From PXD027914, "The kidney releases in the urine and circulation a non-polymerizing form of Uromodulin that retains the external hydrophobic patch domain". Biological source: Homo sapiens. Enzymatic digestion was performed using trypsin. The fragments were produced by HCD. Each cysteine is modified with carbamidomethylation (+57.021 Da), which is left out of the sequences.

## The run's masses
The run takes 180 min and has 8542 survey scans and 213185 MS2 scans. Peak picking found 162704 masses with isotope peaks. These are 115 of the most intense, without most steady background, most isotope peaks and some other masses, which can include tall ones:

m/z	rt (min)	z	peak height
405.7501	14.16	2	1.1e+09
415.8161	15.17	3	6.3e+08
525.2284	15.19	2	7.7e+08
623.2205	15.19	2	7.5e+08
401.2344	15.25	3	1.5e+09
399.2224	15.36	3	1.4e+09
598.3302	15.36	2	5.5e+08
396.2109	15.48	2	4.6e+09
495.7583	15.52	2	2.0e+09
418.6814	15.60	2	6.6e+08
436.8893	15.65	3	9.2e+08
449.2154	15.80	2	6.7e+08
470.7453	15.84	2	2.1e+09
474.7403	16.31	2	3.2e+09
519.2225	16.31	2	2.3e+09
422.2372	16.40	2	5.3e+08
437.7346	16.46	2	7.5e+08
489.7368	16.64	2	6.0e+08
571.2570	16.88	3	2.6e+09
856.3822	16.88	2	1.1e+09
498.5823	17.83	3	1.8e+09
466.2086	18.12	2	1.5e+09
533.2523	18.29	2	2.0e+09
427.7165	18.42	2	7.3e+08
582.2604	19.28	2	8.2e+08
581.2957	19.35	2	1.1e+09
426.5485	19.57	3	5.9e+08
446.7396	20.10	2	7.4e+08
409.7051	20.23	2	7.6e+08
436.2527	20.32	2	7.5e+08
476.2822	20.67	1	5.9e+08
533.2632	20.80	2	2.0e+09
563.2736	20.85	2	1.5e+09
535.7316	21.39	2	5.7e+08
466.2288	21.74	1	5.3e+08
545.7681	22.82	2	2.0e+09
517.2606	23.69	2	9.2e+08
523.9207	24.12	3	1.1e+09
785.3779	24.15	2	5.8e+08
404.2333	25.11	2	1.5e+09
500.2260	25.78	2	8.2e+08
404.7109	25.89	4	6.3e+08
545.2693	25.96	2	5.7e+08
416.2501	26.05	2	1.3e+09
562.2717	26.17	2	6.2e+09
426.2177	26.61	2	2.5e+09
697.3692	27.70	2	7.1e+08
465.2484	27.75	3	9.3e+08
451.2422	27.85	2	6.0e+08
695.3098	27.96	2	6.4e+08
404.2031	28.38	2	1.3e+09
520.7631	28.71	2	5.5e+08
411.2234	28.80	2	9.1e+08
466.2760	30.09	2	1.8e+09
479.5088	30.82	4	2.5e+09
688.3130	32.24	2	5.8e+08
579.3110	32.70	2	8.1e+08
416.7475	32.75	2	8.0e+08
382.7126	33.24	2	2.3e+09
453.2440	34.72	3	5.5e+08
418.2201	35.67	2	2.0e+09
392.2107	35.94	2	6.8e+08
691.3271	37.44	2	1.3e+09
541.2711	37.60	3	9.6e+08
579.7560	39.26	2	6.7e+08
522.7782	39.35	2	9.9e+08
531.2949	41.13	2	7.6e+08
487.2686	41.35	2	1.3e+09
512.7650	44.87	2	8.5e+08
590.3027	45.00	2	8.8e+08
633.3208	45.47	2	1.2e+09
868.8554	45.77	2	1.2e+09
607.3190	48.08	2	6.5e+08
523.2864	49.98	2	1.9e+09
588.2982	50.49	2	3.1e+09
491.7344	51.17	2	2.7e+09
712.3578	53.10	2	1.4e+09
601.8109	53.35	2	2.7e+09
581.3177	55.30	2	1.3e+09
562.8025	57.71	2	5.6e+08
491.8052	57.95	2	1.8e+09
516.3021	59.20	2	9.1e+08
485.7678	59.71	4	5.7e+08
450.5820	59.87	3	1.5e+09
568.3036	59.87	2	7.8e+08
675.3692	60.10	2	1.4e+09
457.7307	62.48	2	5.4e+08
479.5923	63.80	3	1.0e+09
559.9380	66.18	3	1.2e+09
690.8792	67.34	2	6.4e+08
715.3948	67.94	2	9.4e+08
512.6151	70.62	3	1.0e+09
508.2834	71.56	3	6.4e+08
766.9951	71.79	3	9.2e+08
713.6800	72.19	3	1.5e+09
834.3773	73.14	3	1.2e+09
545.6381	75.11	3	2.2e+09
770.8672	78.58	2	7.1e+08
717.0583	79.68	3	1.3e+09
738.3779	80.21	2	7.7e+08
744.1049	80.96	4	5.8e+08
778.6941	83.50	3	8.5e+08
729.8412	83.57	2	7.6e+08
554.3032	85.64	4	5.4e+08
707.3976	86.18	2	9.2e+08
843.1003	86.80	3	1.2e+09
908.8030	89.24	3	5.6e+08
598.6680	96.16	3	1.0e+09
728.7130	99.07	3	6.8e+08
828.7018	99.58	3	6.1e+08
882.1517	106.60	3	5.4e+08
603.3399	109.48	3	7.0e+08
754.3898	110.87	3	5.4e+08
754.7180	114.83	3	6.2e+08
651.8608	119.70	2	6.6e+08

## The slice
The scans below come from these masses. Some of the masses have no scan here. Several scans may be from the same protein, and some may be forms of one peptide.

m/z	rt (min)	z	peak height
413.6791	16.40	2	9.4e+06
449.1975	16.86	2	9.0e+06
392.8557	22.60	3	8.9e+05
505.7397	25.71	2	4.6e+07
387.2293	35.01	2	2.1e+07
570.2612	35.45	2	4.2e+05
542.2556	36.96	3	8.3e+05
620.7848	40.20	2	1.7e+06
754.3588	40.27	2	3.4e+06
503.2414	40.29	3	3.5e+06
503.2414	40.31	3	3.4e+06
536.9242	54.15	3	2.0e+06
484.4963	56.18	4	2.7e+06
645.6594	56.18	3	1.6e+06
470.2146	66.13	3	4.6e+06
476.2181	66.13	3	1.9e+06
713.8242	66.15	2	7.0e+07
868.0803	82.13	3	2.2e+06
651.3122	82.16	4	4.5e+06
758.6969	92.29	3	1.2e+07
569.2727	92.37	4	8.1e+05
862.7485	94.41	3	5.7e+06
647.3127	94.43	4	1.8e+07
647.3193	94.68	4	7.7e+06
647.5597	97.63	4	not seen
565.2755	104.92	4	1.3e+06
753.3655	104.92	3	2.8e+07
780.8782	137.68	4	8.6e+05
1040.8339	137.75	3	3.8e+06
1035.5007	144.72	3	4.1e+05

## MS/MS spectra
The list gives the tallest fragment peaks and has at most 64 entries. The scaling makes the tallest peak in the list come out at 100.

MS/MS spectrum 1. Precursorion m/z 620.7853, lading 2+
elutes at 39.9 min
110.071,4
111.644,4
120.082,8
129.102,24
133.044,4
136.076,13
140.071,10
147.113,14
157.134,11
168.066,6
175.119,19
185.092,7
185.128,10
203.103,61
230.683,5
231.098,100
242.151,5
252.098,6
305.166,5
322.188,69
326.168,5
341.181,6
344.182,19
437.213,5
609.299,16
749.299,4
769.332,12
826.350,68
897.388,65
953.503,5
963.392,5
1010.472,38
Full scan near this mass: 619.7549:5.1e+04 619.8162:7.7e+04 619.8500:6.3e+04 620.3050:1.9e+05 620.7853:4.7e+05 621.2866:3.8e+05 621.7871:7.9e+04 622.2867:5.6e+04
Top candidate: TELAGCTADFR
Match probability: 99%
Competing matches: none found
Protein: Vesicular integral-membrane protein VIP36 (LMAN2, Q12907)
Fragment annotation:
| m/z | ion |
|---|---|
| 175.119 | y1 |
| 322.188 | y2 |
| 437.213 | y3 |
| 609.299 | y5 |
| 769.332 | y6 |
| 826.350 | y7 |
| 897.388 | y8 |
| 1010.472 | y9 |
| 231.098 | b2 |
| 344.182 | b3 |
| 326.168 | b3-H2O |
| 203.103 | a2 |
| 157.134 | LA-CO internal |
| 185.128 | LA internal |
| 242.151 | LAG internal |
| 120.082 | immonium F |
| 133.044 | immonium C(cam) |

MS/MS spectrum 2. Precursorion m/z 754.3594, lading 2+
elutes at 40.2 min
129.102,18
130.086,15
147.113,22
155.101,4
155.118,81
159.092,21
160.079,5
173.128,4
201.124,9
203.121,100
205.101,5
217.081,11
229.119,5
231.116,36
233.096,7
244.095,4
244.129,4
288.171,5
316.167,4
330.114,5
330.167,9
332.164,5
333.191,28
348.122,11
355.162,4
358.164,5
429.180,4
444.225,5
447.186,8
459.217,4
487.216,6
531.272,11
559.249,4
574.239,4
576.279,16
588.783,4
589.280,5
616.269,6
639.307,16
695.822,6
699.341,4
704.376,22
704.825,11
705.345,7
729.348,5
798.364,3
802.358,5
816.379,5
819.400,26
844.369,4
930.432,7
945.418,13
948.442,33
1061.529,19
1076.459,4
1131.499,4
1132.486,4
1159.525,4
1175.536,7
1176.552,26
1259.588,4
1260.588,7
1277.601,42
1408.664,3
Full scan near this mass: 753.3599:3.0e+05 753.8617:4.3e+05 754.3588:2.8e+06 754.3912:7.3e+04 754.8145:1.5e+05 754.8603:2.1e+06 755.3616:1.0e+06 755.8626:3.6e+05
Top candidate: VMTDLEDKNEWK
Match probability: 99%
Competing matches: none found
Protein: Vesicular integral-membrane protein VIP36 (LMAN2, Q12907)
Fragment annotation:
| m/z | ion |
|---|---|
| 147.113 | y1 |
| 333.191 | y2 |
| 576.279 | y4 |
| 704.376 | y5 |
| 819.400 | y6 |
| 948.442 | y7 |
| 1061.529 | y8 |
| 531.272 | y8²⁺ |
| 1176.552 | y9 |
| 588.783 | y9²⁺ |
| 1277.601 | y10 |
| 639.307 | y10²⁺ |
| 704.825 | y11²⁺ |
| 231.116 | b2 |
| 332.164 | b3 |
| 447.186 | b4 |
| 1175.536 | b10 |
| 129.102 | y1-H2O |
| 130.086 | y1-NH3 |
| 316.167 | y2-NH3 |
| 444.225 | y3-H2O |
| 559.249 | y4-NH3 |
| 930.432 | y7-H2O |
| 1159.525 | y9-NH3 |
| 1259.588 | y10-H2O |
| 1260.588 | y10-NH3 |
| 695.822 | y11-H2O²⁺ |
| 429.180 | b4-H2O |
| 203.121 | a2 |
| 201.124 | DL-CO internal |
| 205.101 | MT-CO internal |
| 217.081 | TD internal |
| 229.119 | DL internal |
| 233.096 | MT internal |
| 244.095 | NE internal |
| 244.129 | DK internal |
| 330.114 | MTD-H2O internal |
| 330.167 | TDL internal |
| 348.122 | MTD internal |
| 358.164 | DLE internal |
| 487.216 | EDKN internal |
| 159.092 | immonium W |
| 589.280 | y9²⁺ isotope |

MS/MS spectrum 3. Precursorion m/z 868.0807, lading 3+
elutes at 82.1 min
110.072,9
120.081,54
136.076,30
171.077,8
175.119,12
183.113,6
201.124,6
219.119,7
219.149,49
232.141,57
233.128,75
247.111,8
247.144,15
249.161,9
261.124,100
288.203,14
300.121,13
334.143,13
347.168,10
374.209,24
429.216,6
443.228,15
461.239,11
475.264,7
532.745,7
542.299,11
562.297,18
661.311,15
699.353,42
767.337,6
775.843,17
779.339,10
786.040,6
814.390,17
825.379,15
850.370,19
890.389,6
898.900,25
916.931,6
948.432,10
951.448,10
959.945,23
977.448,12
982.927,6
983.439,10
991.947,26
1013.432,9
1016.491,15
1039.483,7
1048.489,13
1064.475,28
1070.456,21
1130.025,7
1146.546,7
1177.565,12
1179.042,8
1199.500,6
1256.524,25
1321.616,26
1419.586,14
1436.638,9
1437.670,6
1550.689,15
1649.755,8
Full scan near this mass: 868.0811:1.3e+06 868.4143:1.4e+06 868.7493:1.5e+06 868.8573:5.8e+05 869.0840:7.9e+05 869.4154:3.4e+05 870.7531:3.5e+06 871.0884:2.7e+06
Top candidate: VFPYISVM[Oxidation]VNN[Deamidated]GSLSYDHSKDGR
Match probability: 98%
Competing matches: none found
Protein: Vesicular integral-membrane protein VIP36 (LMAN2, Q12907)
Fragment annotation:
| m/z | ion |
|---|---|
| 175.119 | y1 |
| 232.141 | y2 |
| 347.168 | y3 |
| 475.264 | y4 |
| 562.297 | y5 |
| 699.353 | y6 |
| 814.390 | y7 |
| 977.448 | y8 |
| 1064.475 | y9 |
| 532.745 | y9²⁺ |
| 1177.565 | y10 |
| 1321.616 | y12 |
| 661.311 | y12²⁺ |
| 1436.638 | y13 |
| 1550.689 | y14 |
| 775.843 | y14²⁺ |
| 1649.755 | y15 |
| 825.379 | y15²⁺ |
| 898.900 | y16²⁺ |
| 948.432 | y17²⁺ |
| 991.947 | y18²⁺ |
| 1048.489 | y19²⁺ |
| 1130.025 | y20²⁺ |
| 786.040 | y21³⁺ |
| 247.144 | b2 |
| 767.337 | y14-NH3²⁺ |
| 890.389 | y16-NH3²⁺ |
| 959.945 | y18-CH4SO²⁺ |
| 983.439 | y18-NH3²⁺ |
| 1016.491 | y19-CH4SO²⁺ |
| 1039.483 | y19-H2O²⁺ |
| 219.149 | a2 |
| 183.113 | IS-H2O internal |
| 201.124 | IS internal |
| 219.119 | VM[Oxidation]-CO internal |
| 233.128 | PY-CO internal |
| 247.111 | VM[Oxidation] internal |
| 261.124 | PY internal |
| 334.143 | SVM[Oxidation] internal |
| 374.209 | PYI internal |
| 461.239 | PYIS internal |
| 110.072 | immonium H |
| 120.081 | immonium F |
| 136.076 | immonium Y |

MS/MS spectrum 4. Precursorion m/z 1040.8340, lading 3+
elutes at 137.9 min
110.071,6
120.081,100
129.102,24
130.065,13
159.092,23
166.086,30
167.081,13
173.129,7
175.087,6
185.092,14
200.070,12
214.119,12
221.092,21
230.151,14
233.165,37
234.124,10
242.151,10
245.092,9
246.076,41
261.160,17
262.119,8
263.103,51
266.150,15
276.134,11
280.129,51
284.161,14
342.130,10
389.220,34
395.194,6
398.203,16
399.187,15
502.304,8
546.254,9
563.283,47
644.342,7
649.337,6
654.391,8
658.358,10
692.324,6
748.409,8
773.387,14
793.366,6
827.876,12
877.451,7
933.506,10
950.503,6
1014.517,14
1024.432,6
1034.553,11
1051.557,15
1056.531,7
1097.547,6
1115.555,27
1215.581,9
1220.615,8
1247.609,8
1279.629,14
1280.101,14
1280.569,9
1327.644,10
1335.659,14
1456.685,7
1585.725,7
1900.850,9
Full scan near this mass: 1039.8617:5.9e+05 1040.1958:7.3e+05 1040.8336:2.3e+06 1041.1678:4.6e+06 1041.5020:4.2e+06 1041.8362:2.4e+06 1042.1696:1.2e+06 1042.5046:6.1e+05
Top candidate: LFQLM[Oxidation]VEHTPDEESIDWTKIEPSVNF
Match probability: 99%
Competing matches: none found
Protein: Vesicular integral-membrane protein VIP36 (LMAN2, Q12907)
Fragment annotation:
| m/z | ion |
|---|---|
| 166.086 | y1 |
| 280.129 | y2 |
| 563.283 | y5 |
| 692.324 | y6 |
| 933.506 | y8 |
| 1034.553 | y9 |
| 1220.615 | y10 |
| 1335.659 | y11 |
| 261.160 | b2 |
| 389.220 | b3 |
| 502.304 | b4 |
| 649.337 | b5 |
| 748.409 | b6 |
| 877.451 | b7 |
| 1014.517 | b8 |
| 1115.555 | b9 |
| 1327.644 | b11 |
| 1456.685 | b12 |
| 1585.725 | b13 |
| 793.366 | b13²⁺ |
| 1900.850 | b16 |
| 1279.629 | b21²⁺ |
| 262.119 | y2-H2O |
| 263.103 | y2-NH3 |
| 546.254 | y5-NH3 |
| 1051.557 | b9-CH4SO |
| 1097.547 | b9-H2O |
| 827.876 | b14-H2O²⁺ |
| 233.165 | a2 |
| 167.081 | PS-H2O internal |
| 185.092 | PS internal |
| 214.119 | VN internal |
| 230.151 | TK internal |
| 242.151 | QL internal |
| 266.150 | PSV-H2O internal |
| 276.134 | FQ internal |
| 284.161 | PSV internal |
| 342.130 | PDE internal |
| 398.203 | PSVN internal |
| 110.071 | immonium H |
| 120.081 | immonium F |
| 159.092 | immonium W |

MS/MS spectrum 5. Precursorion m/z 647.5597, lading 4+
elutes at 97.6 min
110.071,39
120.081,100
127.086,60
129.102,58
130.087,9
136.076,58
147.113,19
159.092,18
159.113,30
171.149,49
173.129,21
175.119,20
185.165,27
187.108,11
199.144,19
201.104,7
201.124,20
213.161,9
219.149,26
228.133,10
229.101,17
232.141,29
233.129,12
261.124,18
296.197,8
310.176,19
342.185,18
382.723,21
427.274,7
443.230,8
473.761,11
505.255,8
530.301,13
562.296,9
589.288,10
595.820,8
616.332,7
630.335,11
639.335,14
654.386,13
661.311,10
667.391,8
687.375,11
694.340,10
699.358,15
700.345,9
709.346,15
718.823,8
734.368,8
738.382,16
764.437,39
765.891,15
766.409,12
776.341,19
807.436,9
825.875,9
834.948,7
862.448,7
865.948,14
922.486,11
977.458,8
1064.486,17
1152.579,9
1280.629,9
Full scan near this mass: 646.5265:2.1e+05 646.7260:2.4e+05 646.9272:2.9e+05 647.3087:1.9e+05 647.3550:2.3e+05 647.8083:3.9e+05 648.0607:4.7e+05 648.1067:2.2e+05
Relative to scan 3, this peptide measures about 15.01 Da lighter. Recurring here: scan 3's y1, y2, y5, y6, y8, y9 and y12²⁺.
Top candidate: VFPYISVMVN[Deamidated]N[Deamidated]GSLSYDHSKDGR
Match probability: 99%
Competing matches: none found
Protein: Vesicular integral-membrane protein VIP36 (LMAN2, Q12907)
Fragment annotation:
| m/z | ion |
|---|---|
| 175.119 | y1 |
| 232.141 | y2 |
| 159.092 | y4³⁺ |
| 562.296 | y5 |
| 699.358 | y6 |
| 977.458 | y8 |
| 1064.486 | y9 |
| 589.288 | y10²⁺ |
| 661.311 | y12²⁺ |
| 718.823 | y13²⁺ |
| 776.341 | y14²⁺ |
| 825.875 | y15²⁺ |
| 219.149 | a2 |
| 110.071 | immonium H |
| 120.081 | immonium F |
| 136.076 | immonium Y |

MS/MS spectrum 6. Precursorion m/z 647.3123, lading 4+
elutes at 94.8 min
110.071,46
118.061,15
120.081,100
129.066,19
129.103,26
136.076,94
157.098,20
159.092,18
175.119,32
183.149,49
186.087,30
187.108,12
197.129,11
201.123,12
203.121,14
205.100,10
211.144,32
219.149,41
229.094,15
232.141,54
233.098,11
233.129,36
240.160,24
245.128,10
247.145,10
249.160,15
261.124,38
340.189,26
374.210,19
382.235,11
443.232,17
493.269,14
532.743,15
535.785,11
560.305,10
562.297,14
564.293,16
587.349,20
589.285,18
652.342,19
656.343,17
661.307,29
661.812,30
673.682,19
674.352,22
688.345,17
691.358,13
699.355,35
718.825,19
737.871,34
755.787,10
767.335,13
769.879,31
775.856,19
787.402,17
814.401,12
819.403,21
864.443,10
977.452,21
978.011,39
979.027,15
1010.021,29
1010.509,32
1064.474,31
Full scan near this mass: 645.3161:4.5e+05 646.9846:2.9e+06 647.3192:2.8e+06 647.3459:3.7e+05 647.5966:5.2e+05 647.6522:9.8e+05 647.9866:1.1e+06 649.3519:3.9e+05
Relative to scan 5, this peptide measures about 0.99 Da lighter. Shared peaks include that scan's y4³⁺, y5, y6, y8, y9, y10²⁺, y12²⁺ and y13²⁺. Shifted by that mass, divided by the ion's charge: scan 5's y14²⁺ to 775.856.
Top candidate: VFPYISVMVNN[Deamidated]GSLSYDHSKDGR
Match probability: 95%
Competing matches: none found
Protein: Vesicular integral-membrane protein VIP36 (LMAN2, Q12907)
Fragment annotation:
| m/z | ion |
|---|---|
| 175.119 | y1 |
| 232.141 | y2 |
| 159.092 | y4³⁺ |
| 562.297 | y5 |
| 699.355 | y6 |
| 977.452 | y8 |
| 1064.474 | y9 |
| 532.743 | y9²⁺ |
| 589.285 | y10²⁺ |
| 661.307 | y12²⁺ |
| 718.825 | y13²⁺ |
| 775.856 | y14²⁺ |
| 247.145 | b2 |
| 767.335 | y14-NH3²⁺ |
| 219.149 | a2 |
| 374.210 | PYI internal |
| 560.305 | PYISV internal |
| 110.071 | immonium H |
| 120.081 | immonium F |
| 136.076 | immonium Y |
| 661.812 | y12²⁺ isotope |

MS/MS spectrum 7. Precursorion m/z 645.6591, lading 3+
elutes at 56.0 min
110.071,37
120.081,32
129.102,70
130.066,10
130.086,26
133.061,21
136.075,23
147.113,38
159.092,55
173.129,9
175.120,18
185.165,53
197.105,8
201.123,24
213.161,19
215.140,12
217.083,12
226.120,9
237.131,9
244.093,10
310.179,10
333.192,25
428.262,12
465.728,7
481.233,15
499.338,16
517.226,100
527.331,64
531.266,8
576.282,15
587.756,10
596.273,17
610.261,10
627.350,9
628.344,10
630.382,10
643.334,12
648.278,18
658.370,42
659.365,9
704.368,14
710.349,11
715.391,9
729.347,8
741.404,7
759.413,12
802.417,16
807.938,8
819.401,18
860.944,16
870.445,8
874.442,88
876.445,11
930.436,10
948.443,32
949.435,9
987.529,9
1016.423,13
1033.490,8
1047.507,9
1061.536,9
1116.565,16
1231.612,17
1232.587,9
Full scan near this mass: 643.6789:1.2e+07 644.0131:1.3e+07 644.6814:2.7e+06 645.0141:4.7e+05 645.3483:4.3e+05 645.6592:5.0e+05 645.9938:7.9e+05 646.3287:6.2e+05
Relative to scan 2, the neutral mass is about 427.25 Da heavier. The peaks in common include scan 2's y1, y2, y4, y5, y6, y7, y8 and y8²⁺. Shifted by that mass: scan 2's b2 to 658.370 (b6 here), b3 to 759.413 (b7 here), b4 to 874.442 (b8 here).
Top candidate: GRLTVMTDLEDKNEWK
Match probability: 99%
Competing matches: none found
Protein: Vesicular integral-membrane protein VIP36 (LMAN2, Q12907)
Fragment annotation:
| m/z | ion |
|---|---|
| 147.113 | y1 |
| 333.192 | y2 |
| 576.282 | y4 |
| 704.368 | y5 |
| 819.401 | y6 |
| 948.443 | y7 |
| 1061.536 | y8 |
| 531.266 | y8²⁺ |
| 428.262 | b4 |
| 527.331 | b5 |
| 658.370 | b6 |
| 759.413 | b7 |
| 874.442 | b8 |
| 987.529 | b9 |
| 1116.565 | b10 |
| 1231.612 | b11 |
| 129.102 | y1-H2O |
| 130.086 | y1-NH3 |
| 930.436 | y7-H2O |
| 197.105 | b2-NH3 |
| 741.404 | b7-H2O |
| 499.338 | a5 |
| 173.129 | TV-CO internal |
| 201.123 | TV internal |
| 215.140 | LT internal |
| 217.083 | TD internal |
| 244.093 | NE internal |
| 159.092 | immonium W |

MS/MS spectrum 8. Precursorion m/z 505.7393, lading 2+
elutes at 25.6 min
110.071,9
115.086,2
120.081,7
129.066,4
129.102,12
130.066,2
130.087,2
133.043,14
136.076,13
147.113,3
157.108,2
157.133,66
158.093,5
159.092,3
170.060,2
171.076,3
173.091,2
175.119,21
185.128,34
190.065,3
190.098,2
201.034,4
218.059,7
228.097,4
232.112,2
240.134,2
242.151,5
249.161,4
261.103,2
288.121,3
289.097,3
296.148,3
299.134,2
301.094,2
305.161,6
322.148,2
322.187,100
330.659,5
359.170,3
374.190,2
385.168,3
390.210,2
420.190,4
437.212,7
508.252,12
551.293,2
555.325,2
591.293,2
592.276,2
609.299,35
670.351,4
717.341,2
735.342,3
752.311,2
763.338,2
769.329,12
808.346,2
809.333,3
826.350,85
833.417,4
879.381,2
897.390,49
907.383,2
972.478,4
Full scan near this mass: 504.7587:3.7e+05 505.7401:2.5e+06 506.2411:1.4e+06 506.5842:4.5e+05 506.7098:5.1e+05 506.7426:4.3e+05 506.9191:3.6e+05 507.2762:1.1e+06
Relative to scan 1, the neutral mass is about 230.09 Da lighter. The peaks in common include that scan's y1, y2, y3, y5, y6, y7 and y8.
Top candidate: LAGCTADFR
Match probability: 99%
Competing matches: none found
Protein: Vesicular integral-membrane protein VIP36 (LMAN2, Q12907)
Fragment annotation:
| m/z | ion |
|---|---|
| 175.119 | y1 |
| 322.187 | y2 |
| 437.212 | y3 |
| 508.252 | y4 |
| 609.299 | y5 |
| 769.329 | y6 |
| 385.168 | y6²⁺ |
| 826.350 | y7 |
| 897.390 | y8 |
| 185.128 | b2 |
| 242.151 | b3 |
| 157.108 | y1-H2O |
| 158.093 | y1-NH3 |
| 305.161 | y2-NH3 |
| 420.190 | y3-NH3 |
| 591.293 | y5-H2O |
| 592.276 | y5-NH3 |
| 296.148 | y5-H2O²⁺ |
| 808.346 | y7-H2O |
| 879.381 | y8-H2O |
| 157.133 | a2 |
| 129.066 | AG internal |
| 173.091 | TA internal |
| 190.065 | GC-CO internal |
| 218.059 | GC internal |
| 288.121 | TAD internal |
| 289.097 | AGC internal |
| 120.081 | immonium F |
| 133.043 | immonium C(cam) |

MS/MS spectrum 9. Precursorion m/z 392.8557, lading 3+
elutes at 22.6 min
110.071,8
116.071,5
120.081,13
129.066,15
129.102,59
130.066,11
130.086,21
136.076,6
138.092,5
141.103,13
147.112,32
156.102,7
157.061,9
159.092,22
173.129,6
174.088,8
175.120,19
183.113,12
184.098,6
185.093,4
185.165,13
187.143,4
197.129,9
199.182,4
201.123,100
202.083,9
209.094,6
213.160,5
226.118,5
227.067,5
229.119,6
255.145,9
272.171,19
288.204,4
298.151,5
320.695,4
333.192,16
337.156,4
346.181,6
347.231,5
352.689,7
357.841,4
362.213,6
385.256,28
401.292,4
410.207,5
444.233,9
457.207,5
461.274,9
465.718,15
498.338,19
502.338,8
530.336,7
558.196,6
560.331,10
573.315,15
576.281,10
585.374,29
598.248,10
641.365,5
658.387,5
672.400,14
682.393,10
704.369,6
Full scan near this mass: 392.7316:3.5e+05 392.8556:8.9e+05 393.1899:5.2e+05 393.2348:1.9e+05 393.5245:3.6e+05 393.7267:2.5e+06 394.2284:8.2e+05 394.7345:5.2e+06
Compared with scan 2, this peptide measures about 331.16 Da lighter. Recurring here: that scan's y1, y2, y4 and y5.
Top candidate: DLEDKNEWK
Match probability: 99%
Competing matches: none found
Protein: Vesicular integral-membrane protein VIP36 (LMAN2, Q12907)
Fragment annotation:
| m/z | ion |
|---|---|
| 147.112 | y1 |
| 333.192 | y2 |
| 576.281 | y4 |
| 704.369 | y5 |
| 352.689 | y5²⁺ |
| 410.207 | y6²⁺ |
| 229.119 | b2 |
| 129.102 | y1-H2O |
| 130.086 | y1-NH3 |
| 444.233 | y3-H2O |
| 465.718 | y7-H2O²⁺ |
| 201.123 | a2 |
| 159.092 | immonium W |

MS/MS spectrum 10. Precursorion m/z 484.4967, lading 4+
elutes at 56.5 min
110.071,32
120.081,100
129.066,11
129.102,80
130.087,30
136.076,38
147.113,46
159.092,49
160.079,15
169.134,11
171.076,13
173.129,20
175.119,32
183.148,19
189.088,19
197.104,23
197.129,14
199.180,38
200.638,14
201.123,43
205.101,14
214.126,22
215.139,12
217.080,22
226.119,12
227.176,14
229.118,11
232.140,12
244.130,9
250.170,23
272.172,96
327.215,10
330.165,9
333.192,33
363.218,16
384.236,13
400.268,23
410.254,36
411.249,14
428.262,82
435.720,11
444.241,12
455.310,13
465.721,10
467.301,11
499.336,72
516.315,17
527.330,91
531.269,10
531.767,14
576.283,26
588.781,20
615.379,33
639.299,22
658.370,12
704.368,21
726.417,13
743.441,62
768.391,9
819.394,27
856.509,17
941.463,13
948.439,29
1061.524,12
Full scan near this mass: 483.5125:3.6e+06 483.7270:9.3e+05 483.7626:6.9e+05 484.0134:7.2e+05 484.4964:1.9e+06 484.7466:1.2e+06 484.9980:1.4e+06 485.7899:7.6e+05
Same neutral mass as scan 7, in a different charge state and at about the same time. The peaks in common include scan 7's y1, y2, y4, y5, y6, y7, y8 and y8²⁺.
Top candidate: GRLTVMTDLEDKNEWK
Match probability: 99%
Competing matches: none found
Protein: Vesicular integral-membrane protein VIP36 (LMAN2, Q12907)
Fragment annotation:
| m/z | ion |
|---|---|
| 147.113 | y1 |
| 333.192 | y2 |
| 576.283 | y4 |
| 704.368 | y5 |
| 819.394 | y6 |
| 948.439 | y7 |
| 1061.524 | y8 |
| 531.269 | y8²⁺ |
| 588.781 | y9²⁺ |
| 639.299 | y10²⁺ |
| 214.126 | b2 |
| 327.215 | b3 |
| 428.262 | b4 |
| 527.330 | b5 |
| 658.370 | b6 |
| 129.102 | y1-H2O |
| 130.087 | y1-NH3 |
| 465.721 | y7-H2O²⁺ |
| 197.104 | b2-NH3 |
| 410.254 | b4-H2O |
| 400.268 | a4 |
| 499.336 | a5 |
| 330.165 | TDL internal |
| 159.092 | immonium W |
| 531.767 | y8²⁺ isotope |

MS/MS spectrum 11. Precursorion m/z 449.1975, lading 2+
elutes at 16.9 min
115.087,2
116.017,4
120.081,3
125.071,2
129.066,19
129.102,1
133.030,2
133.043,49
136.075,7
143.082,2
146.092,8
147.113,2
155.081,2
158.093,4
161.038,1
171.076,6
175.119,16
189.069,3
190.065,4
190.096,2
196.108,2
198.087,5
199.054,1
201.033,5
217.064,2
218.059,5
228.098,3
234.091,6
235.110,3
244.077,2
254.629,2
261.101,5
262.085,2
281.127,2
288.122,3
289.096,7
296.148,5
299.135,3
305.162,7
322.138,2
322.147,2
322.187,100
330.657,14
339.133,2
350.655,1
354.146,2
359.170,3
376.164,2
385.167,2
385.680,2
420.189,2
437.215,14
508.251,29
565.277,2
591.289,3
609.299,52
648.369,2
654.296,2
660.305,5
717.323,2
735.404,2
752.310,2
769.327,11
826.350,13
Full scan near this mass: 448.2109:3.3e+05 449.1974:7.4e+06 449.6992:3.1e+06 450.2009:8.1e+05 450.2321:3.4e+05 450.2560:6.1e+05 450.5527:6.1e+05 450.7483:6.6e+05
Compared with scan 8, the neutral mass is about 113.08 Da lighter. The peaks in common include scan 8's y1, y2, y3, y4, y5, y6, y6²⁺ and y7. Shifted by that mass: that scan's b3 to 129.066 (b2 here).
Top candidate: AGCTADFR
Match probability: 99%
Competing matches: none found
Protein: Vesicular integral-membrane protein VIP36 (LMAN2, Q12907)
Fragment annotation:
| m/z | ion |
|---|---|
| 175.119 | y1 |
| 322.187 | y2 |
| 437.215 | y3 |
| 508.251 | y4 |
| 254.629 | y4²⁺ |
| 609.299 | y5 |
| 769.327 | y6 |
| 385.167 | y6²⁺ |
| 826.350 | y7 |
| 129.066 | b2 |
| 289.096 | b3 |
| 158.093 | y1-NH3 |
| 305.162 | y2-NH3 |
| 420.189 | y3-NH3 |
| 591.289 | y5-H2O |
| 296.148 | y5-H2O²⁺ |
| 752.310 | y6-NH3 |
| 376.164 | y6-H2O²⁺ |
| 261.101 | a3 |
| 190.065 | GC-CO internal |
| 218.059 | GC internal |
| 234.091 | CT-CO internal |
| 244.077 | CT-H2O internal |
| 262.085 | CT internal |
| 120.081 | immonium F |
| 133.043 | immonium C(cam) |

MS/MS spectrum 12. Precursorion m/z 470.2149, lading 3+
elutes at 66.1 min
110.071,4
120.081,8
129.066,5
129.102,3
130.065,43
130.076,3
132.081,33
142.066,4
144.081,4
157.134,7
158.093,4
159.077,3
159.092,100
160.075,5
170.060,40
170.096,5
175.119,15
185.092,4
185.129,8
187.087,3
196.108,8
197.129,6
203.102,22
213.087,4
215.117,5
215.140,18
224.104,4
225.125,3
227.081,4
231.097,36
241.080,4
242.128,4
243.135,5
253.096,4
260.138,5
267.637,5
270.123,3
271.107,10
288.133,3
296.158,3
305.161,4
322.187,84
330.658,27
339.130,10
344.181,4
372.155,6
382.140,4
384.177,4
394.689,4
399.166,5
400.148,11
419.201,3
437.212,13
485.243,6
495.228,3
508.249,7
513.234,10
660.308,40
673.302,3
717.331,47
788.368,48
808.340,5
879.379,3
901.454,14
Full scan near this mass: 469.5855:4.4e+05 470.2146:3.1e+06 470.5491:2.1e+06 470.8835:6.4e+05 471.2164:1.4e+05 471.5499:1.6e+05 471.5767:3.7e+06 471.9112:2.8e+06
Relative to scan 1, the neutral mass is about 168.07 Da heavier. The peaks in common include that scan's y1, y2 and y3.
Top candidate: WTELAGCT[Dehydrated]ADFR
Match probability: 85%
Competing matches: none found
Protein: Vesicular integral-membrane protein VIP36 (LMAN2, Q12907)
Fragment annotation:
| m/z | ion |
|---|---|
| 175.119 | y1 |
| 322.187 | y2 |
| 437.212 | y3 |
| 508.249 | y4 |
| 808.340 | y7 |
| 879.379 | y8 |
| 288.133 | b2 |
| 158.093 | y1-NH3 |
| 305.161 | y2-NH3 |
| 419.201 | y3-H2O |
| 270.123 | b2-H2O |
| 399.166 | b3-H2O |
| 260.138 | a2 |
| 344.181 | TEL internal |
| 120.081 | immonium F |
| 159.092 | immonium W |

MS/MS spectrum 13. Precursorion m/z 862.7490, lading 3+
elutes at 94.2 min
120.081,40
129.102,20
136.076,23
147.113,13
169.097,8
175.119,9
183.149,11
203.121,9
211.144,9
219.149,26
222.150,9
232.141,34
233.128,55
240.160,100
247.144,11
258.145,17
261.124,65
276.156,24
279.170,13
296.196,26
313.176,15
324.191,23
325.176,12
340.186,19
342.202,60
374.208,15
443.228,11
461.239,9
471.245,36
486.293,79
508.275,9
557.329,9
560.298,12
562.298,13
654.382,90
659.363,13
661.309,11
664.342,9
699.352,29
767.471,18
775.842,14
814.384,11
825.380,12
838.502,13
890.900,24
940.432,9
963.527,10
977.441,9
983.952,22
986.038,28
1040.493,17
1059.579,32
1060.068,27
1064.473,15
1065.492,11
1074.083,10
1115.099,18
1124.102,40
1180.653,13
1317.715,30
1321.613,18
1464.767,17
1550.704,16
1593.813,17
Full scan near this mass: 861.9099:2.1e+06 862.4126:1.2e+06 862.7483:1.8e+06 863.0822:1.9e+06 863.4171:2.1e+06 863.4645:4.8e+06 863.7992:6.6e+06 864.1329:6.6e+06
Same neutral mass as scan 6, in a different charge state. The peaks in common include scan 6's y1, y2, y5, y6, y8, y9, y12²⁺ and y14²⁺.
Top candidate: VFPYISVMVNN[Deamidated]GSLSYDHSKDGR
Match probability: 90%
Competing matches: VFPYISVMVN[Deamidated]NGSLSYDHSKDGR [5%]
Same sequence; the site is what is uncertain.
Protein: Vesicular integral-membrane protein VIP36 (LMAN2, Q12907)
Fragment annotation (top candidate):
| m/z | ion |
|---|---|
| 175.119 | y1 |
| 232.141 | y2 |
| 562.298 | y5 |
| 699.352 | y6 |
| 814.384 | y7 |
| 977.441 | y8 |
| 1064.473 | y9 |
| 1321.613 | y12 |
| 661.309 | y12²⁺ |
| 775.842 | y14²⁺ |
| 825.380 | y15²⁺ |
| 890.900 | y16²⁺ |
| 940.432 | y17²⁺ |
| 983.952 | y18²⁺ |
| 1040.493 | y19²⁺ |
| 247.144 | b2 |
| 219.149 | a2 |
| 258.145 | GSL internal |
| 374.208 | PYI internal |
| 461.239 | PYIS internal |
| 120.081 | immonium F |
| 136.076 | immonium Y |

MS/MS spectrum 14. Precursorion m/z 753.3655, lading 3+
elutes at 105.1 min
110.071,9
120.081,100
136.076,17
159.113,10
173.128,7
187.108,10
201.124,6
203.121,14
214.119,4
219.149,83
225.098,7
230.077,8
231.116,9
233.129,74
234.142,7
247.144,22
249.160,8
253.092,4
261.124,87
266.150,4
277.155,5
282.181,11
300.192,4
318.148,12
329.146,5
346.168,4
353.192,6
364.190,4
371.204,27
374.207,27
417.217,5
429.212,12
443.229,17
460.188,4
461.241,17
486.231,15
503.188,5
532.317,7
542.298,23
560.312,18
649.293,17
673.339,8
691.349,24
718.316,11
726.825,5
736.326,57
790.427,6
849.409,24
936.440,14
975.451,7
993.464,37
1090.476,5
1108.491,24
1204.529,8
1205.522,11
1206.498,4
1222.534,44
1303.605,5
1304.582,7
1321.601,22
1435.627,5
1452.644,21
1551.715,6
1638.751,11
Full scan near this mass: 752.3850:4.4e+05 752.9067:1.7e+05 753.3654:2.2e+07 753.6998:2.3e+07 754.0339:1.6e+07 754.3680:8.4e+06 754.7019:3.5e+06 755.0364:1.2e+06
Against scan 6, the neutral mass is about 328.15 Da lighter. Recurring here: that scan's b2. Moved by the same mass: that scan's y6 to 371.204 (y3 here), y8 to 649.293 (y5 here), y9 to 736.326 (y6 here).
Top candidate: VFPYISVMVNN[Deamidated]GSLSYDHSK
Match probability: 99%
Competing matches: none found
Protein: Vesicular integral-membrane protein VIP36 (LMAN2, Q12907)
Fragment annotation:
| m/z | ion |
|---|---|
| 234.142 | y2 |
| 371.204 | y3 |
| 486.231 | y4 |
| 649.293 | y5 |
| 736.326 | y6 |
| 849.409 | y7 |
| 936.440 | y8 |
| 993.464 | y9 |
| 1108.491 | y10 |
| 1222.534 | y11 |
| 1321.601 | y12 |
| 1452.644 | y13 |
| 726.825 | y13²⁺ |
| 1551.715 | y14 |
| 1638.751 | y15 |
| 247.144 | b2 |
| 353.192 | y3-H2O |
| 718.316 | y6-H2O |
| 975.451 | y9-H2O |
| 1090.476 | y10-H2O |
| 1204.529 | y11-H2O |
| 1304.582 | y12-NH3 |
| 1435.627 | y13-NH3 |
| 219.149 | a2 |
| 159.113 | SV-CO internal |
| 173.128 | IS-CO internal |
| 187.108 | SV internal |
| 201.124 | IS internal |
| 203.121 | VM-CO internal |
| 214.119 | VN internal |
| 225.098 | HS internal |
| 230.077 | NN[Deamidated] internal |
| 231.116 | VM internal |
| 233.129 | PY-CO internal |
| 249.160 | YI-CO internal |
| 253.092 | DH internal |
| 261.124 | PY internal |
| 277.155 | YI internal |
| 282.181 | ISV-H2O internal |
| 300.192 | ISV internal |
| 318.148 | SVM internal |
| 329.146 | VNN[Deamidated] internal |
| 374.207 | PYI internal |
| 417.217 | SVMV internal |
| 460.188 | MVNN[Deamidated] internal |
| 461.241 | PYIS internal |
| 503.188 | SYDH internal |
| 560.312 | PYISV internal |
| 691.349 | PYISVM internal |
| 110.071 | immonium H |
| 120.081 | immonium F |
| 136.076 | immonium Y |
| 1205.522 | y11-H2O isotope |

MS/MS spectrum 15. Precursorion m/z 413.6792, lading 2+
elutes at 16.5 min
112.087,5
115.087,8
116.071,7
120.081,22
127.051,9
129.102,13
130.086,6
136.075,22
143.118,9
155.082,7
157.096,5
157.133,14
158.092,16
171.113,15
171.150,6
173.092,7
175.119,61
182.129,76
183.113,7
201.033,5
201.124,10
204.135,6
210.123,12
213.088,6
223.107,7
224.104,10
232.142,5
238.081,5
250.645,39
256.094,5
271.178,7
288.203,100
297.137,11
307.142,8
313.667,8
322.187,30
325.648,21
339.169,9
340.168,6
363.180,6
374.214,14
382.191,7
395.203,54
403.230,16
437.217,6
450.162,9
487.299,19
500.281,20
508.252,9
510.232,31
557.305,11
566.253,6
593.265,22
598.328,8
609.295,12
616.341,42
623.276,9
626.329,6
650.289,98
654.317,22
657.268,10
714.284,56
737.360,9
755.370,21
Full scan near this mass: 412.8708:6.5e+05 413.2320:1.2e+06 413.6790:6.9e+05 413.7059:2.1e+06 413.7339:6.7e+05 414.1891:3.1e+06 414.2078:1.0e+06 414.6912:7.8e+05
Relative to scan 11, the neutral mass is about 71.04 Da lighter. Shared peaks include that scan's y1, y2, y3, y4 and y5.
Top candidate: GCTADFR
Match probability: 80%
Competing matches: none found
Protein: Vesicular integral-membrane protein VIP36 (LMAN2, Q12907), if the peptide is right
Fragment annotation:
| m/z | ion |
|---|---|
| 175.119 | y1 |
| 322.187 | y2 |
| 437.217 | y3 |
| 508.252 | y4 |
| 609.295 | y5 |
| 158.092 | y1-NH3 |
| 112.087 | immonium R-NH3 |
| 120.081 | immonium F |

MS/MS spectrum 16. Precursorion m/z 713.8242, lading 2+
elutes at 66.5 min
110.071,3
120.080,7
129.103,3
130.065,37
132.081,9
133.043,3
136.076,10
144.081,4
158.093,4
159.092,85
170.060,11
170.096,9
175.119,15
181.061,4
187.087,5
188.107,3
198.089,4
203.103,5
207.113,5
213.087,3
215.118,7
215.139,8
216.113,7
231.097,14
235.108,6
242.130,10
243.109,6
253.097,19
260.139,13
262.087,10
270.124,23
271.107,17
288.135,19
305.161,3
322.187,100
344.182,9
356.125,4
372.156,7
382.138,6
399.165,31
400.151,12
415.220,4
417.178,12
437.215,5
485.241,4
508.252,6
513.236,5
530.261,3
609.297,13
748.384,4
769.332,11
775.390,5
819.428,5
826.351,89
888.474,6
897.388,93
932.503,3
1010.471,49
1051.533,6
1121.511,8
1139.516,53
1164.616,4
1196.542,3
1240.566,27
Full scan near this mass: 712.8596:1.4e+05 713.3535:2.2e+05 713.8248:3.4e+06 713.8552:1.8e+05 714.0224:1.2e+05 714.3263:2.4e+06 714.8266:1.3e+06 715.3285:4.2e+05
Relative to scan 12, this peptide measures about 18.01 Da heavier. Recurring here: scan 12's b2, y1, y2, y3 and y4. Moved by the same mass: that scan's y7 to 826.351, y8 to 897.388.
Top candidate: WTELAGCTADFR
Match probability: 99%
Competing matches: none found
Protein: Vesicular integral-membrane protein VIP36 (LMAN2, Q12907)
Fragment annotation:
| m/z | ion |
|---|---|
| 175.119 | y1 |
| 322.187 | y2 |
| 437.215 | y3 |
| 508.252 | y4 |
| 609.297 | y5 |
| 769.332 | y6 |
| 826.351 | y7 |
| 897.388 | y8 |
| 1010.471 | y9 |
| 1139.516 | y10 |
| 1240.566 | y11 |
| 288.135 | b2 |
| 417.178 | b3 |
| 530.261 | b4 |
| 158.093 | y1-NH3 |
| 305.161 | y2-NH3 |
| 1121.511 | y10-H2O |
| 270.124 | b2-H2O |
| 399.165 | b3-H2O |
| 260.139 | a2 |
| 203.103 | TE-CO internal |
| 213.087 | TE-H2O internal |
| 231.097 | TE internal |
| 262.087 | CT internal |
| 344.182 | TEL internal |
| 415.220 | TELA internal |
| 120.080 | immonium F |
| 133.043 | immonium C(cam) |
| 159.092 | immonium W |

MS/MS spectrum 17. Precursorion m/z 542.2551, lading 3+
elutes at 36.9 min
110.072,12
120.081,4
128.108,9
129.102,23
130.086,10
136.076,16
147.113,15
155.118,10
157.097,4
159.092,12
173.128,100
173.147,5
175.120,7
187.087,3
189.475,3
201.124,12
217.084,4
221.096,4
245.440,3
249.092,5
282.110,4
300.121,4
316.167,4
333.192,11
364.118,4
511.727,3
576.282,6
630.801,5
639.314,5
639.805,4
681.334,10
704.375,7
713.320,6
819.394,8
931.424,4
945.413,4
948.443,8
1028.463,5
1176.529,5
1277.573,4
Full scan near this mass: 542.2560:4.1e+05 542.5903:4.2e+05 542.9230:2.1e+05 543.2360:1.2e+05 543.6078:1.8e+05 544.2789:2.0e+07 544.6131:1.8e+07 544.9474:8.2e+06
Against scan 2, the neutral mass is about 117.04 Da heavier. Shared peaks include that scan's y1, y2, y4, y5, y6, y7 and y10²⁺.
Top candidate: TVM[Oxidation]TDLEDKNEWK
Match probability: 99%
Competing matches: none found
Protein: Vesicular integral-membrane protein VIP36 (LMAN2, Q12907)
Fragment annotation:
| m/z | ion |
|---|---|
| 147.113 | y1 |
| 333.192 | y2 |
| 576.282 | y4 |
| 704.375 | y5 |
| 819.394 | y6 |
| 948.443 | y7 |
| 639.314 | y10²⁺ |
| 201.124 | b2 |
| 129.102 | y1-H2O |
| 130.086 | y1-NH3 |
| 316.167 | y2-NH3 |
| 931.424 | y7-NH3 |
| 630.801 | y10-NH3²⁺ |
| 173.128 | a2 |
| 217.084 | TD internal |
| 221.096 | M[Oxidation]T-CO internal |
| 249.092 | M[Oxidation]T internal |
| 364.118 | M[Oxidation]TD internal |
| 159.092 | immonium W |

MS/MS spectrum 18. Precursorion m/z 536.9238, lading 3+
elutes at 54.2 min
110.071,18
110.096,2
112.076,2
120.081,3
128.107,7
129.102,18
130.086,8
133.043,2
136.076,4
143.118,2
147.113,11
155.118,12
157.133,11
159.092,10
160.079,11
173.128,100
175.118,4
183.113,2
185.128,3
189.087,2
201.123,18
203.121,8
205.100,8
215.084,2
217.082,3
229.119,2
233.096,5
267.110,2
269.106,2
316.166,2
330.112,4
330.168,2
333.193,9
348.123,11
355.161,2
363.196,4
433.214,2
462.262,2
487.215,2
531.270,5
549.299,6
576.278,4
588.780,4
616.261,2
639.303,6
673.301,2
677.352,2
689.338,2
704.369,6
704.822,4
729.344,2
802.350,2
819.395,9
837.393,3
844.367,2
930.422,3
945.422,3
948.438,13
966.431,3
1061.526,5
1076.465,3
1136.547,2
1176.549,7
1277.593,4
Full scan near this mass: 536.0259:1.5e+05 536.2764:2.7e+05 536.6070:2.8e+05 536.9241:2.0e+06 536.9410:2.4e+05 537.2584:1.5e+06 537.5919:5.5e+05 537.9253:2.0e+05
Compared with scan 17, the neutral mass is about 15.99 Da lighter. Recurring here: scan 17's b2, y1, y2, y4, y5, y6, y7 and y10²⁺.
Top candidate: TVMTDLEDKNEWK
Match probability: 99%
Competing matches: none found
Protein: Vesicular integral-membrane protein VIP36 (LMAN2, Q12907)
Fragment annotation:
| m/z | ion |
|---|---|
| 147.113 | y1 |
| 333.193 | y2 |
| 576.278 | y4 |
| 704.369 | y5 |
| 819.395 | y6 |
| 948.438 | y7 |
| 1061.526 | y8 |
| 531.270 | y8²⁺ |
| 1176.549 | y9 |
| 588.780 | y9²⁺ |
| 1277.593 | y10 |
| 639.303 | y10²⁺ |
| 704.822 | y11²⁺ |
| 201.123 | b2 |
| 433.214 | b4 |
| 129.102 | y1-H2O |
| 130.086 | y1-NH3 |
| 316.166 | y2-NH3 |
| 930.422 | y7-H2O |
| 183.113 | b2-H2O |
| 173.128 | a2 |
| 189.087 | TD-CO internal |
| 205.100 | MT-CO internal |
| 215.084 | MT-H2O internal |
| 217.082 | TD internal |
| 229.119 | DL internal |
| 233.096 | MT internal |
| 330.112 | MTD-H2O internal |
| 330.168 | TDL internal |
| 348.123 | MTD internal |
| 487.215 | EDKN internal |
| 159.092 | immonium W |

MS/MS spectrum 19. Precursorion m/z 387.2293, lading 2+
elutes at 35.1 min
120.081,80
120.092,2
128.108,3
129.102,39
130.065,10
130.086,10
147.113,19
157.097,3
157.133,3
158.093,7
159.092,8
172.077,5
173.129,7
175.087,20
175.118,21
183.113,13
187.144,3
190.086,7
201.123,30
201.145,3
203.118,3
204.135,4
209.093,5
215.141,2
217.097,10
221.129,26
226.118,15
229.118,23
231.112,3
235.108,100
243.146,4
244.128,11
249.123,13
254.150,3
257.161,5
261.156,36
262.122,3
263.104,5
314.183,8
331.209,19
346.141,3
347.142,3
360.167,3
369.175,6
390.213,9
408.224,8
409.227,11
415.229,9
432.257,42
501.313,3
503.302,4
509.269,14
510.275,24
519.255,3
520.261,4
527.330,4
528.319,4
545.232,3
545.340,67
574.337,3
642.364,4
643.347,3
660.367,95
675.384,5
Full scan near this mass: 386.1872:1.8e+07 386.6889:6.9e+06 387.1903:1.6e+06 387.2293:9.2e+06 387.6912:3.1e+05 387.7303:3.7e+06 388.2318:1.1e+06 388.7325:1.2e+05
Top candidate: IDITGVR
Match probability: 99%
Competing matches: none found
Protein: Vesicular integral-membrane protein VIP36 (LMAN2, Q12907)
Fragment annotation:
| m/z | ion |
|---|---|
| 175.118 | y1 |
| 331.209 | y3 |
| 432.257 | y4 |
| 545.340 | y5 |
| 660.367 | y6 |
| 229.118 | b2 |
| 158.093 | y1-NH3 |
| 257.161 | y2-NH3 |
| 314.183 | y3-NH3 |
| 415.229 | y4-NH3 |
| 527.330 | y5-H2O |
| 528.319 | y5-NH3 |
| 201.123 | a2 |

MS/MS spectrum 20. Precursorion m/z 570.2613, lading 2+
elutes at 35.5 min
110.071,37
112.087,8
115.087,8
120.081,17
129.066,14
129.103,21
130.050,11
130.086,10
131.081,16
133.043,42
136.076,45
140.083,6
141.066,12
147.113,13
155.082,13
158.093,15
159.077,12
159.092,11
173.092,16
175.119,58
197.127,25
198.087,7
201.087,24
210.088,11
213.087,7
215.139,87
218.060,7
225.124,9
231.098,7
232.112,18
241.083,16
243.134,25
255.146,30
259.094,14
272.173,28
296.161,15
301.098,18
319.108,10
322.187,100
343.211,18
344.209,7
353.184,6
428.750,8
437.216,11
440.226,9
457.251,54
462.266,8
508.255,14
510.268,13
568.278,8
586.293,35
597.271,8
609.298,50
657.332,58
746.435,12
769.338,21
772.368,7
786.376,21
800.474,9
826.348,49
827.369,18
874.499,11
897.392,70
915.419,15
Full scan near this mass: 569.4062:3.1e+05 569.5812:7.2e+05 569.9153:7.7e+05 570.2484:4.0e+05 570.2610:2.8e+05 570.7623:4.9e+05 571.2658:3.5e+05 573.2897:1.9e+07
Compared with scan 1, this peptide measures about 101.05 Da lighter. The peaks in common include that scan's y1, y2, y3, y5, y6, y7 and y8. Shifted by that mass: scan 1's b3 to 243.134 (b2 here).
Top candidate: ELAGCTADFR
Match probability: 99%
Competing matches: none found
Protein: Vesicular integral-membrane protein VIP36 (LMAN2, Q12907)
Fragment annotation:
| m/z | ion |
|---|---|
| 175.119 | y1 |
| 322.187 | y2 |
| 437.216 | y3 |
| 508.255 | y4 |
| 609.298 | y5 |
| 769.338 | y6 |
| 826.348 | y7 |
| 897.392 | y8 |
| 243.134 | b2 |
| 158.093 | y1-NH3 |
| 225.124 | b2-H2O |
| 296.161 | b3-H2O |
| 353.184 | b4-H2O |
| 215.139 | a2 |
| 301.098 | GCT-H2O internal |
| 319.108 | GCT internal |
| 112.087 | immonium R-NH3 |
| 120.081 | immonium F |
| 133.043 | immonium C(cam) |

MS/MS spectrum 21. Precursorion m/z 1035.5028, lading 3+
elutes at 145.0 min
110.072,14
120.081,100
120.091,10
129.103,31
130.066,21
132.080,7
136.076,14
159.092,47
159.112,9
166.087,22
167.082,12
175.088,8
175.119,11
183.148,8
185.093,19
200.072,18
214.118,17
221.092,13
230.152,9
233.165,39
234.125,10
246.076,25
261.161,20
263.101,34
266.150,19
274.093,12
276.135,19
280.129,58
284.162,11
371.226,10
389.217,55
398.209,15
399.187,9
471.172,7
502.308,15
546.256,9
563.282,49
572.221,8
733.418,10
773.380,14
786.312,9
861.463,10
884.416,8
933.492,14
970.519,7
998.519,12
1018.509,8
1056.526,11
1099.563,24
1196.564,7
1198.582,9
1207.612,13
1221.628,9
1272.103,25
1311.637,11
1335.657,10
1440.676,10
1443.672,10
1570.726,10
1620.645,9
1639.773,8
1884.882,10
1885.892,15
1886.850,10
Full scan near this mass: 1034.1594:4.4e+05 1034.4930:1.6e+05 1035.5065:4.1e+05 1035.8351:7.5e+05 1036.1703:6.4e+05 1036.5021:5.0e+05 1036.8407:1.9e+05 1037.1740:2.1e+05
Relative to scan 4, the neutral mass is about 15.99 Da lighter. Recurring here: that scan's b2, b3, b4, y1, y2, y5, y8 and y11. Moved by the same mass: scan 4's b7 to 861.463, b8 to 998.519, b9 to 1099.563, b11 to 1311.637, b12 to 1440.676.
Top candidate: LFQLMVEHTPDEESIDWTKIEPSVNF
Match probability: 99%
Competing matches: none found
Protein: Vesicular integral-membrane protein VIP36 (LMAN2, Q12907)
Fragment annotation:
| m/z | ion |
|---|---|
| 166.087 | y1 |
| 280.129 | y2 |
| 563.282 | y5 |
| 933.492 | y8 |
| 1335.657 | y11 |
| 261.161 | b2 |
| 389.217 | b3 |
| 502.308 | b4 |
| 861.463 | b7 |
| 998.519 | b8 |
| 1099.563 | b9 |
| 1311.637 | b11 |
| 1440.676 | b12 |
| 1884.882 | b16 |
| 263.101 | y2-NH3 |
| 546.256 | y5-NH3 |
| 1198.582 | b20-NH3²⁺ |
| 233.165 | a2 |
| 970.519 | a8 |
| 167.082 | PS-H2O internal |
| 185.093 | PS internal |
| 214.118 | VN internal |
| 230.152 | TK internal |
| 266.150 | PSV-H2O internal |
| 276.135 | FQ internal |
| 284.162 | PSV internal |
| 471.172 | PDEE internal |
| 110.072 | immonium H |
| 120.081 | immonium F |
| 159.092 | immonium W |
| 1885.892 | b16 isotope |

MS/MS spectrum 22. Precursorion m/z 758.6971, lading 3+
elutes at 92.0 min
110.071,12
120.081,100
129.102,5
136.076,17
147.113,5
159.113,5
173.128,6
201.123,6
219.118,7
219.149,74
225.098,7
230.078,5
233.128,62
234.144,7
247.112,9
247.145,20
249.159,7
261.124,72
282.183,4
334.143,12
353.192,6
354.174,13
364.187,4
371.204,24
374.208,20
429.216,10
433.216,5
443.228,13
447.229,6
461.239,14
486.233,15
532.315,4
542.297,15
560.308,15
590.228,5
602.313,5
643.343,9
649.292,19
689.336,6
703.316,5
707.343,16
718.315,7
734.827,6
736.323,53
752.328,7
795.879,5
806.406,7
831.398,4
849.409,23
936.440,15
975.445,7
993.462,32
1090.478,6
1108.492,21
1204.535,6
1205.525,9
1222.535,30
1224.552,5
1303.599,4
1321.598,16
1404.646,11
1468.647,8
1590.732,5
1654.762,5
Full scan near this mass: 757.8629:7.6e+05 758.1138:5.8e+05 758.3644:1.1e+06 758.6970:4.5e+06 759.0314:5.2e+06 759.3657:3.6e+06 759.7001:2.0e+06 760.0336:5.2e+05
Against scan 14, the neutral mass is about 15.99 Da heavier. Recurring here: scan 14's y5, y6, y7, y8, y9, y10, y11 and y12. Moved by the same mass, divided by the ion's charge: scan 14's y13 to 1468.647, y13²⁺ to 734.827, y15 to 1654.762.
Top candidate: VFPYISVM[Oxidation]VNN[Deamidated]GSLSYDHSK
Match probability: 98%
Competing matches: none found
Protein: Vesicular integral-membrane protein VIP36 (LMAN2, Q12907)
Fragment annotation:
| m/z | ion |
|---|---|
| 147.113 | y1 |
| 234.144 | y2 |
| 371.204 | y3 |
| 486.233 | y4 |
| 649.292 | y5 |
| 736.323 | y6 |
| 849.409 | y7 |
| 936.440 | y8 |
| 993.462 | y9 |
| 1108.492 | y10 |
| 1222.535 | y11 |
| 1321.598 | y12 |
| 1468.647 | y13 |
| 734.827 | y13²⁺ |
| 1654.762 | y15 |
| 247.145 | b2 |
| 129.102 | y1-H2O |
| 353.192 | y3-H2O |
| 354.174 | y3-NH3 |
| 718.315 | y6-H2O |
| 831.398 | y7-H2O |
| 975.445 | y9-H2O |
| 1090.478 | y10-H2O |
| 1204.535 | y11-H2O |
| 1205.525 | y11-NH3 |
| 1303.599 | y12-H2O |
| 1404.646 | y13-CH4SO |
| 1590.732 | y15-CH4SO |
| 219.149 | a2 |
| 173.128 | IS-CO internal |
| 201.123 | IS internal |
| 219.118 | VM[Oxidation]-CO internal |
| 225.098 | HS internal |
| 230.078 | NN[Deamidated] internal |
| 233.128 | PY-CO internal |
| 247.112 | VM[Oxidation] internal |
| 261.124 | PY internal |
| 334.143 | SVM[Oxidation] internal |
| 364.187 | YIS internal |
| 374.208 | PYI internal |
| 447.229 | ISVM[Oxidation] internal |
| 461.239 | PYIS internal |
| 560.308 | PYISV internal |
| 707.343 | PYISVM[Oxidation] internal |
| 110.071 | immonium H |
| 120.081 | immonium F |
| 136.076 | immonium Y |

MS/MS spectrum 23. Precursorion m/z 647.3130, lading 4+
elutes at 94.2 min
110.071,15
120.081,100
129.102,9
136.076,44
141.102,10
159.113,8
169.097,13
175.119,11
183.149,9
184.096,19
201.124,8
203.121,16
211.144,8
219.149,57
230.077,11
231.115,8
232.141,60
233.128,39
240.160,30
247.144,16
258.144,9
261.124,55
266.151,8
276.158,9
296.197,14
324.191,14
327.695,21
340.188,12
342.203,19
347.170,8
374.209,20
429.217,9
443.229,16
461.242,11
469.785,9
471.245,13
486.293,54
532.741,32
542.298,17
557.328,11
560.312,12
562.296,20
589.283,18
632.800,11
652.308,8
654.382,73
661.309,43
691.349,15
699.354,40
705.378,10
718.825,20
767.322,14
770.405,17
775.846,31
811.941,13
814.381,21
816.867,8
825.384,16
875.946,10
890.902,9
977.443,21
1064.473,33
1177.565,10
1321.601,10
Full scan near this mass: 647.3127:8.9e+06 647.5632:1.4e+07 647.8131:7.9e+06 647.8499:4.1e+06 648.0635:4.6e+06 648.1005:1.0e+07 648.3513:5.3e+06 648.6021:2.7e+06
The same neutral mass as scan 13, in a different charge state and at about the same time. The peaks in common include that scan's y7, y8, y9, y12, y12²⁺, y14²⁺, y15²⁺ and y16²⁺.
Top candidate: VFPYISVMVNN[Deamidated]GSLSYDHSKDGR
Match probability: 98%
Competing matches: none found
Protein: Vesicular integral-membrane protein VIP36 (LMAN2, Q12907)
Fragment annotation:
| m/z | ion |
|---|---|
| 175.119 | y1 |
| 232.141 | y2 |
| 347.170 | y3 |
| 562.296 | y5 |
| 699.354 | y6 |
| 814.381 | y7 |
| 977.443 | y8 |
| 1064.473 | y9 |
| 532.741 | y9²⁺ |
| 1177.565 | y10 |
| 589.283 | y10²⁺ |
| 632.800 | y11²⁺ |
| 1321.601 | y12 |
| 661.309 | y12²⁺ |
| 718.825 | y13²⁺ |
| 775.846 | y14²⁺ |
| 825.384 | y15²⁺ |
| 890.902 | y16²⁺ |
| 247.144 | b2 |
| 652.308 | y12-H2O²⁺ |
| 816.867 | y15-NH3²⁺ |
| 219.149 | a2 |
| 201.124 | IS internal |
| 203.121 | VM-CO internal |
| 230.077 | NN[Deamidated] internal |
| 231.115 | VM internal |
| 233.128 | PY-CO internal |
| 258.144 | GSL internal |
| 261.124 | PY internal |
| 374.209 | PYI internal |
| 461.242 | PYIS internal |
| 560.312 | PYISV internal |
| 691.349 | PYISVM internal |
| 110.071 | immonium H |
| 120.081 | immonium F |
| 136.076 | immonium Y |

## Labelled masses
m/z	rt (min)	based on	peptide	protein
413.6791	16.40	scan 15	GCTADFR (uncertain)	LMAN2, if the peptide is right
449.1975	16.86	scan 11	AGCTADFR	LMAN2
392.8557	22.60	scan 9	DLEDKNEWK	LMAN2
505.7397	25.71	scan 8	LAGCTADFR	LMAN2
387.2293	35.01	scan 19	IDITGVR	LMAN2
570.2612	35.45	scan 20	ELAGCTADFR	LMAN2
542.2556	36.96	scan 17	TVM[Oxidation]TDLEDKNEWK	LMAN2
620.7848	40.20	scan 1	TELAGCTADFR	LMAN2
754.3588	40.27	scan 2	VMTDLEDKNEWK	LMAN2
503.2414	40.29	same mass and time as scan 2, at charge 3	VMTDLEDKNEWK	LMAN2
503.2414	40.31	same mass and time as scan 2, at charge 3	VMTDLEDKNEWK	LMAN2
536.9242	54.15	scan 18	TVMTDLEDKNEWK	LMAN2
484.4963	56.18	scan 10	GRLTVMTDLEDKNEWK	LMAN2
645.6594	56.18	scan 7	GRLTVMTDLEDKNEWK	LMAN2
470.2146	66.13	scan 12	WTELAGCT[Dehydrated]ADFR	LMAN2
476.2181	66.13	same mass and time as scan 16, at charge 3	WTELAGCTADFR	LMAN2
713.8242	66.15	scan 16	WTELAGCTADFR	LMAN2
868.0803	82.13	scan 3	VFPYISVM[Oxidation]VNN[Deamidated]GSLSYDHSKDGR	LMAN2
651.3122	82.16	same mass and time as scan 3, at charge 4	VFPYISVM[Oxidation]VNN[Deamidated]GSLSYDHSKDGR	LMAN2
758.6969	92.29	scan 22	VFPYISVM[Oxidation]VNN[Deamidated]GSLSYDHSK	LMAN2
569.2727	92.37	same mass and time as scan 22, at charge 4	VFPYISVM[Oxidation]VNN[Deamidated]GSLSYDHSK	LMAN2
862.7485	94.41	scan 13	VFPYISVMVNN[Deamidated]GSLSYDHSKDGR (site uncertain)	LMAN2
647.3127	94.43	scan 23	VFPYISVMVNN[Deamidated]GSLSYDHSKDGR	LMAN2
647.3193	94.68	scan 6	VFPYISVMVNN[Deamidated]GSLSYDHSKDGR	LMAN2
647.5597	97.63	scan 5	VFPYISVMVN[Deamidated]N[Deamidated]GSLSYDHSKDGR	LMAN2
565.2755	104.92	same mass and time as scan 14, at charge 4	VFPYISVMVNN[Deamidated]GSLSYDHSK	LMAN2
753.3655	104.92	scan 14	VFPYISVMVNN[Deamidated]GSLSYDHSK	LMAN2
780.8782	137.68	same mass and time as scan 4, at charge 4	LFQLM[Oxidation]VEHTPDEESIDWTKIEPSVNF	LMAN2
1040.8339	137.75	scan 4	LFQLM[Oxidation]VEHTPDEESIDWTKIEPSVNF	LMAN2
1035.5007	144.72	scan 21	LFQLMVEHTPDEESIDWTKIEPSVNF	LMAN2

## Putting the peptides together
- Scans 1, 2, 3, 4, 5, 6, 7, 8, 9, 10, 11, 12, 13, 14, 16, 17, 18, 19, 20, 21, 22 and 23: 13 peptides of Vesicular integral-membrane protein VIP36 (LMAN2, Q12907). These scans cover residues 173-207, 222-237, 240-246 and 273-298 of its 356 residues. Scan 15 may belong here too.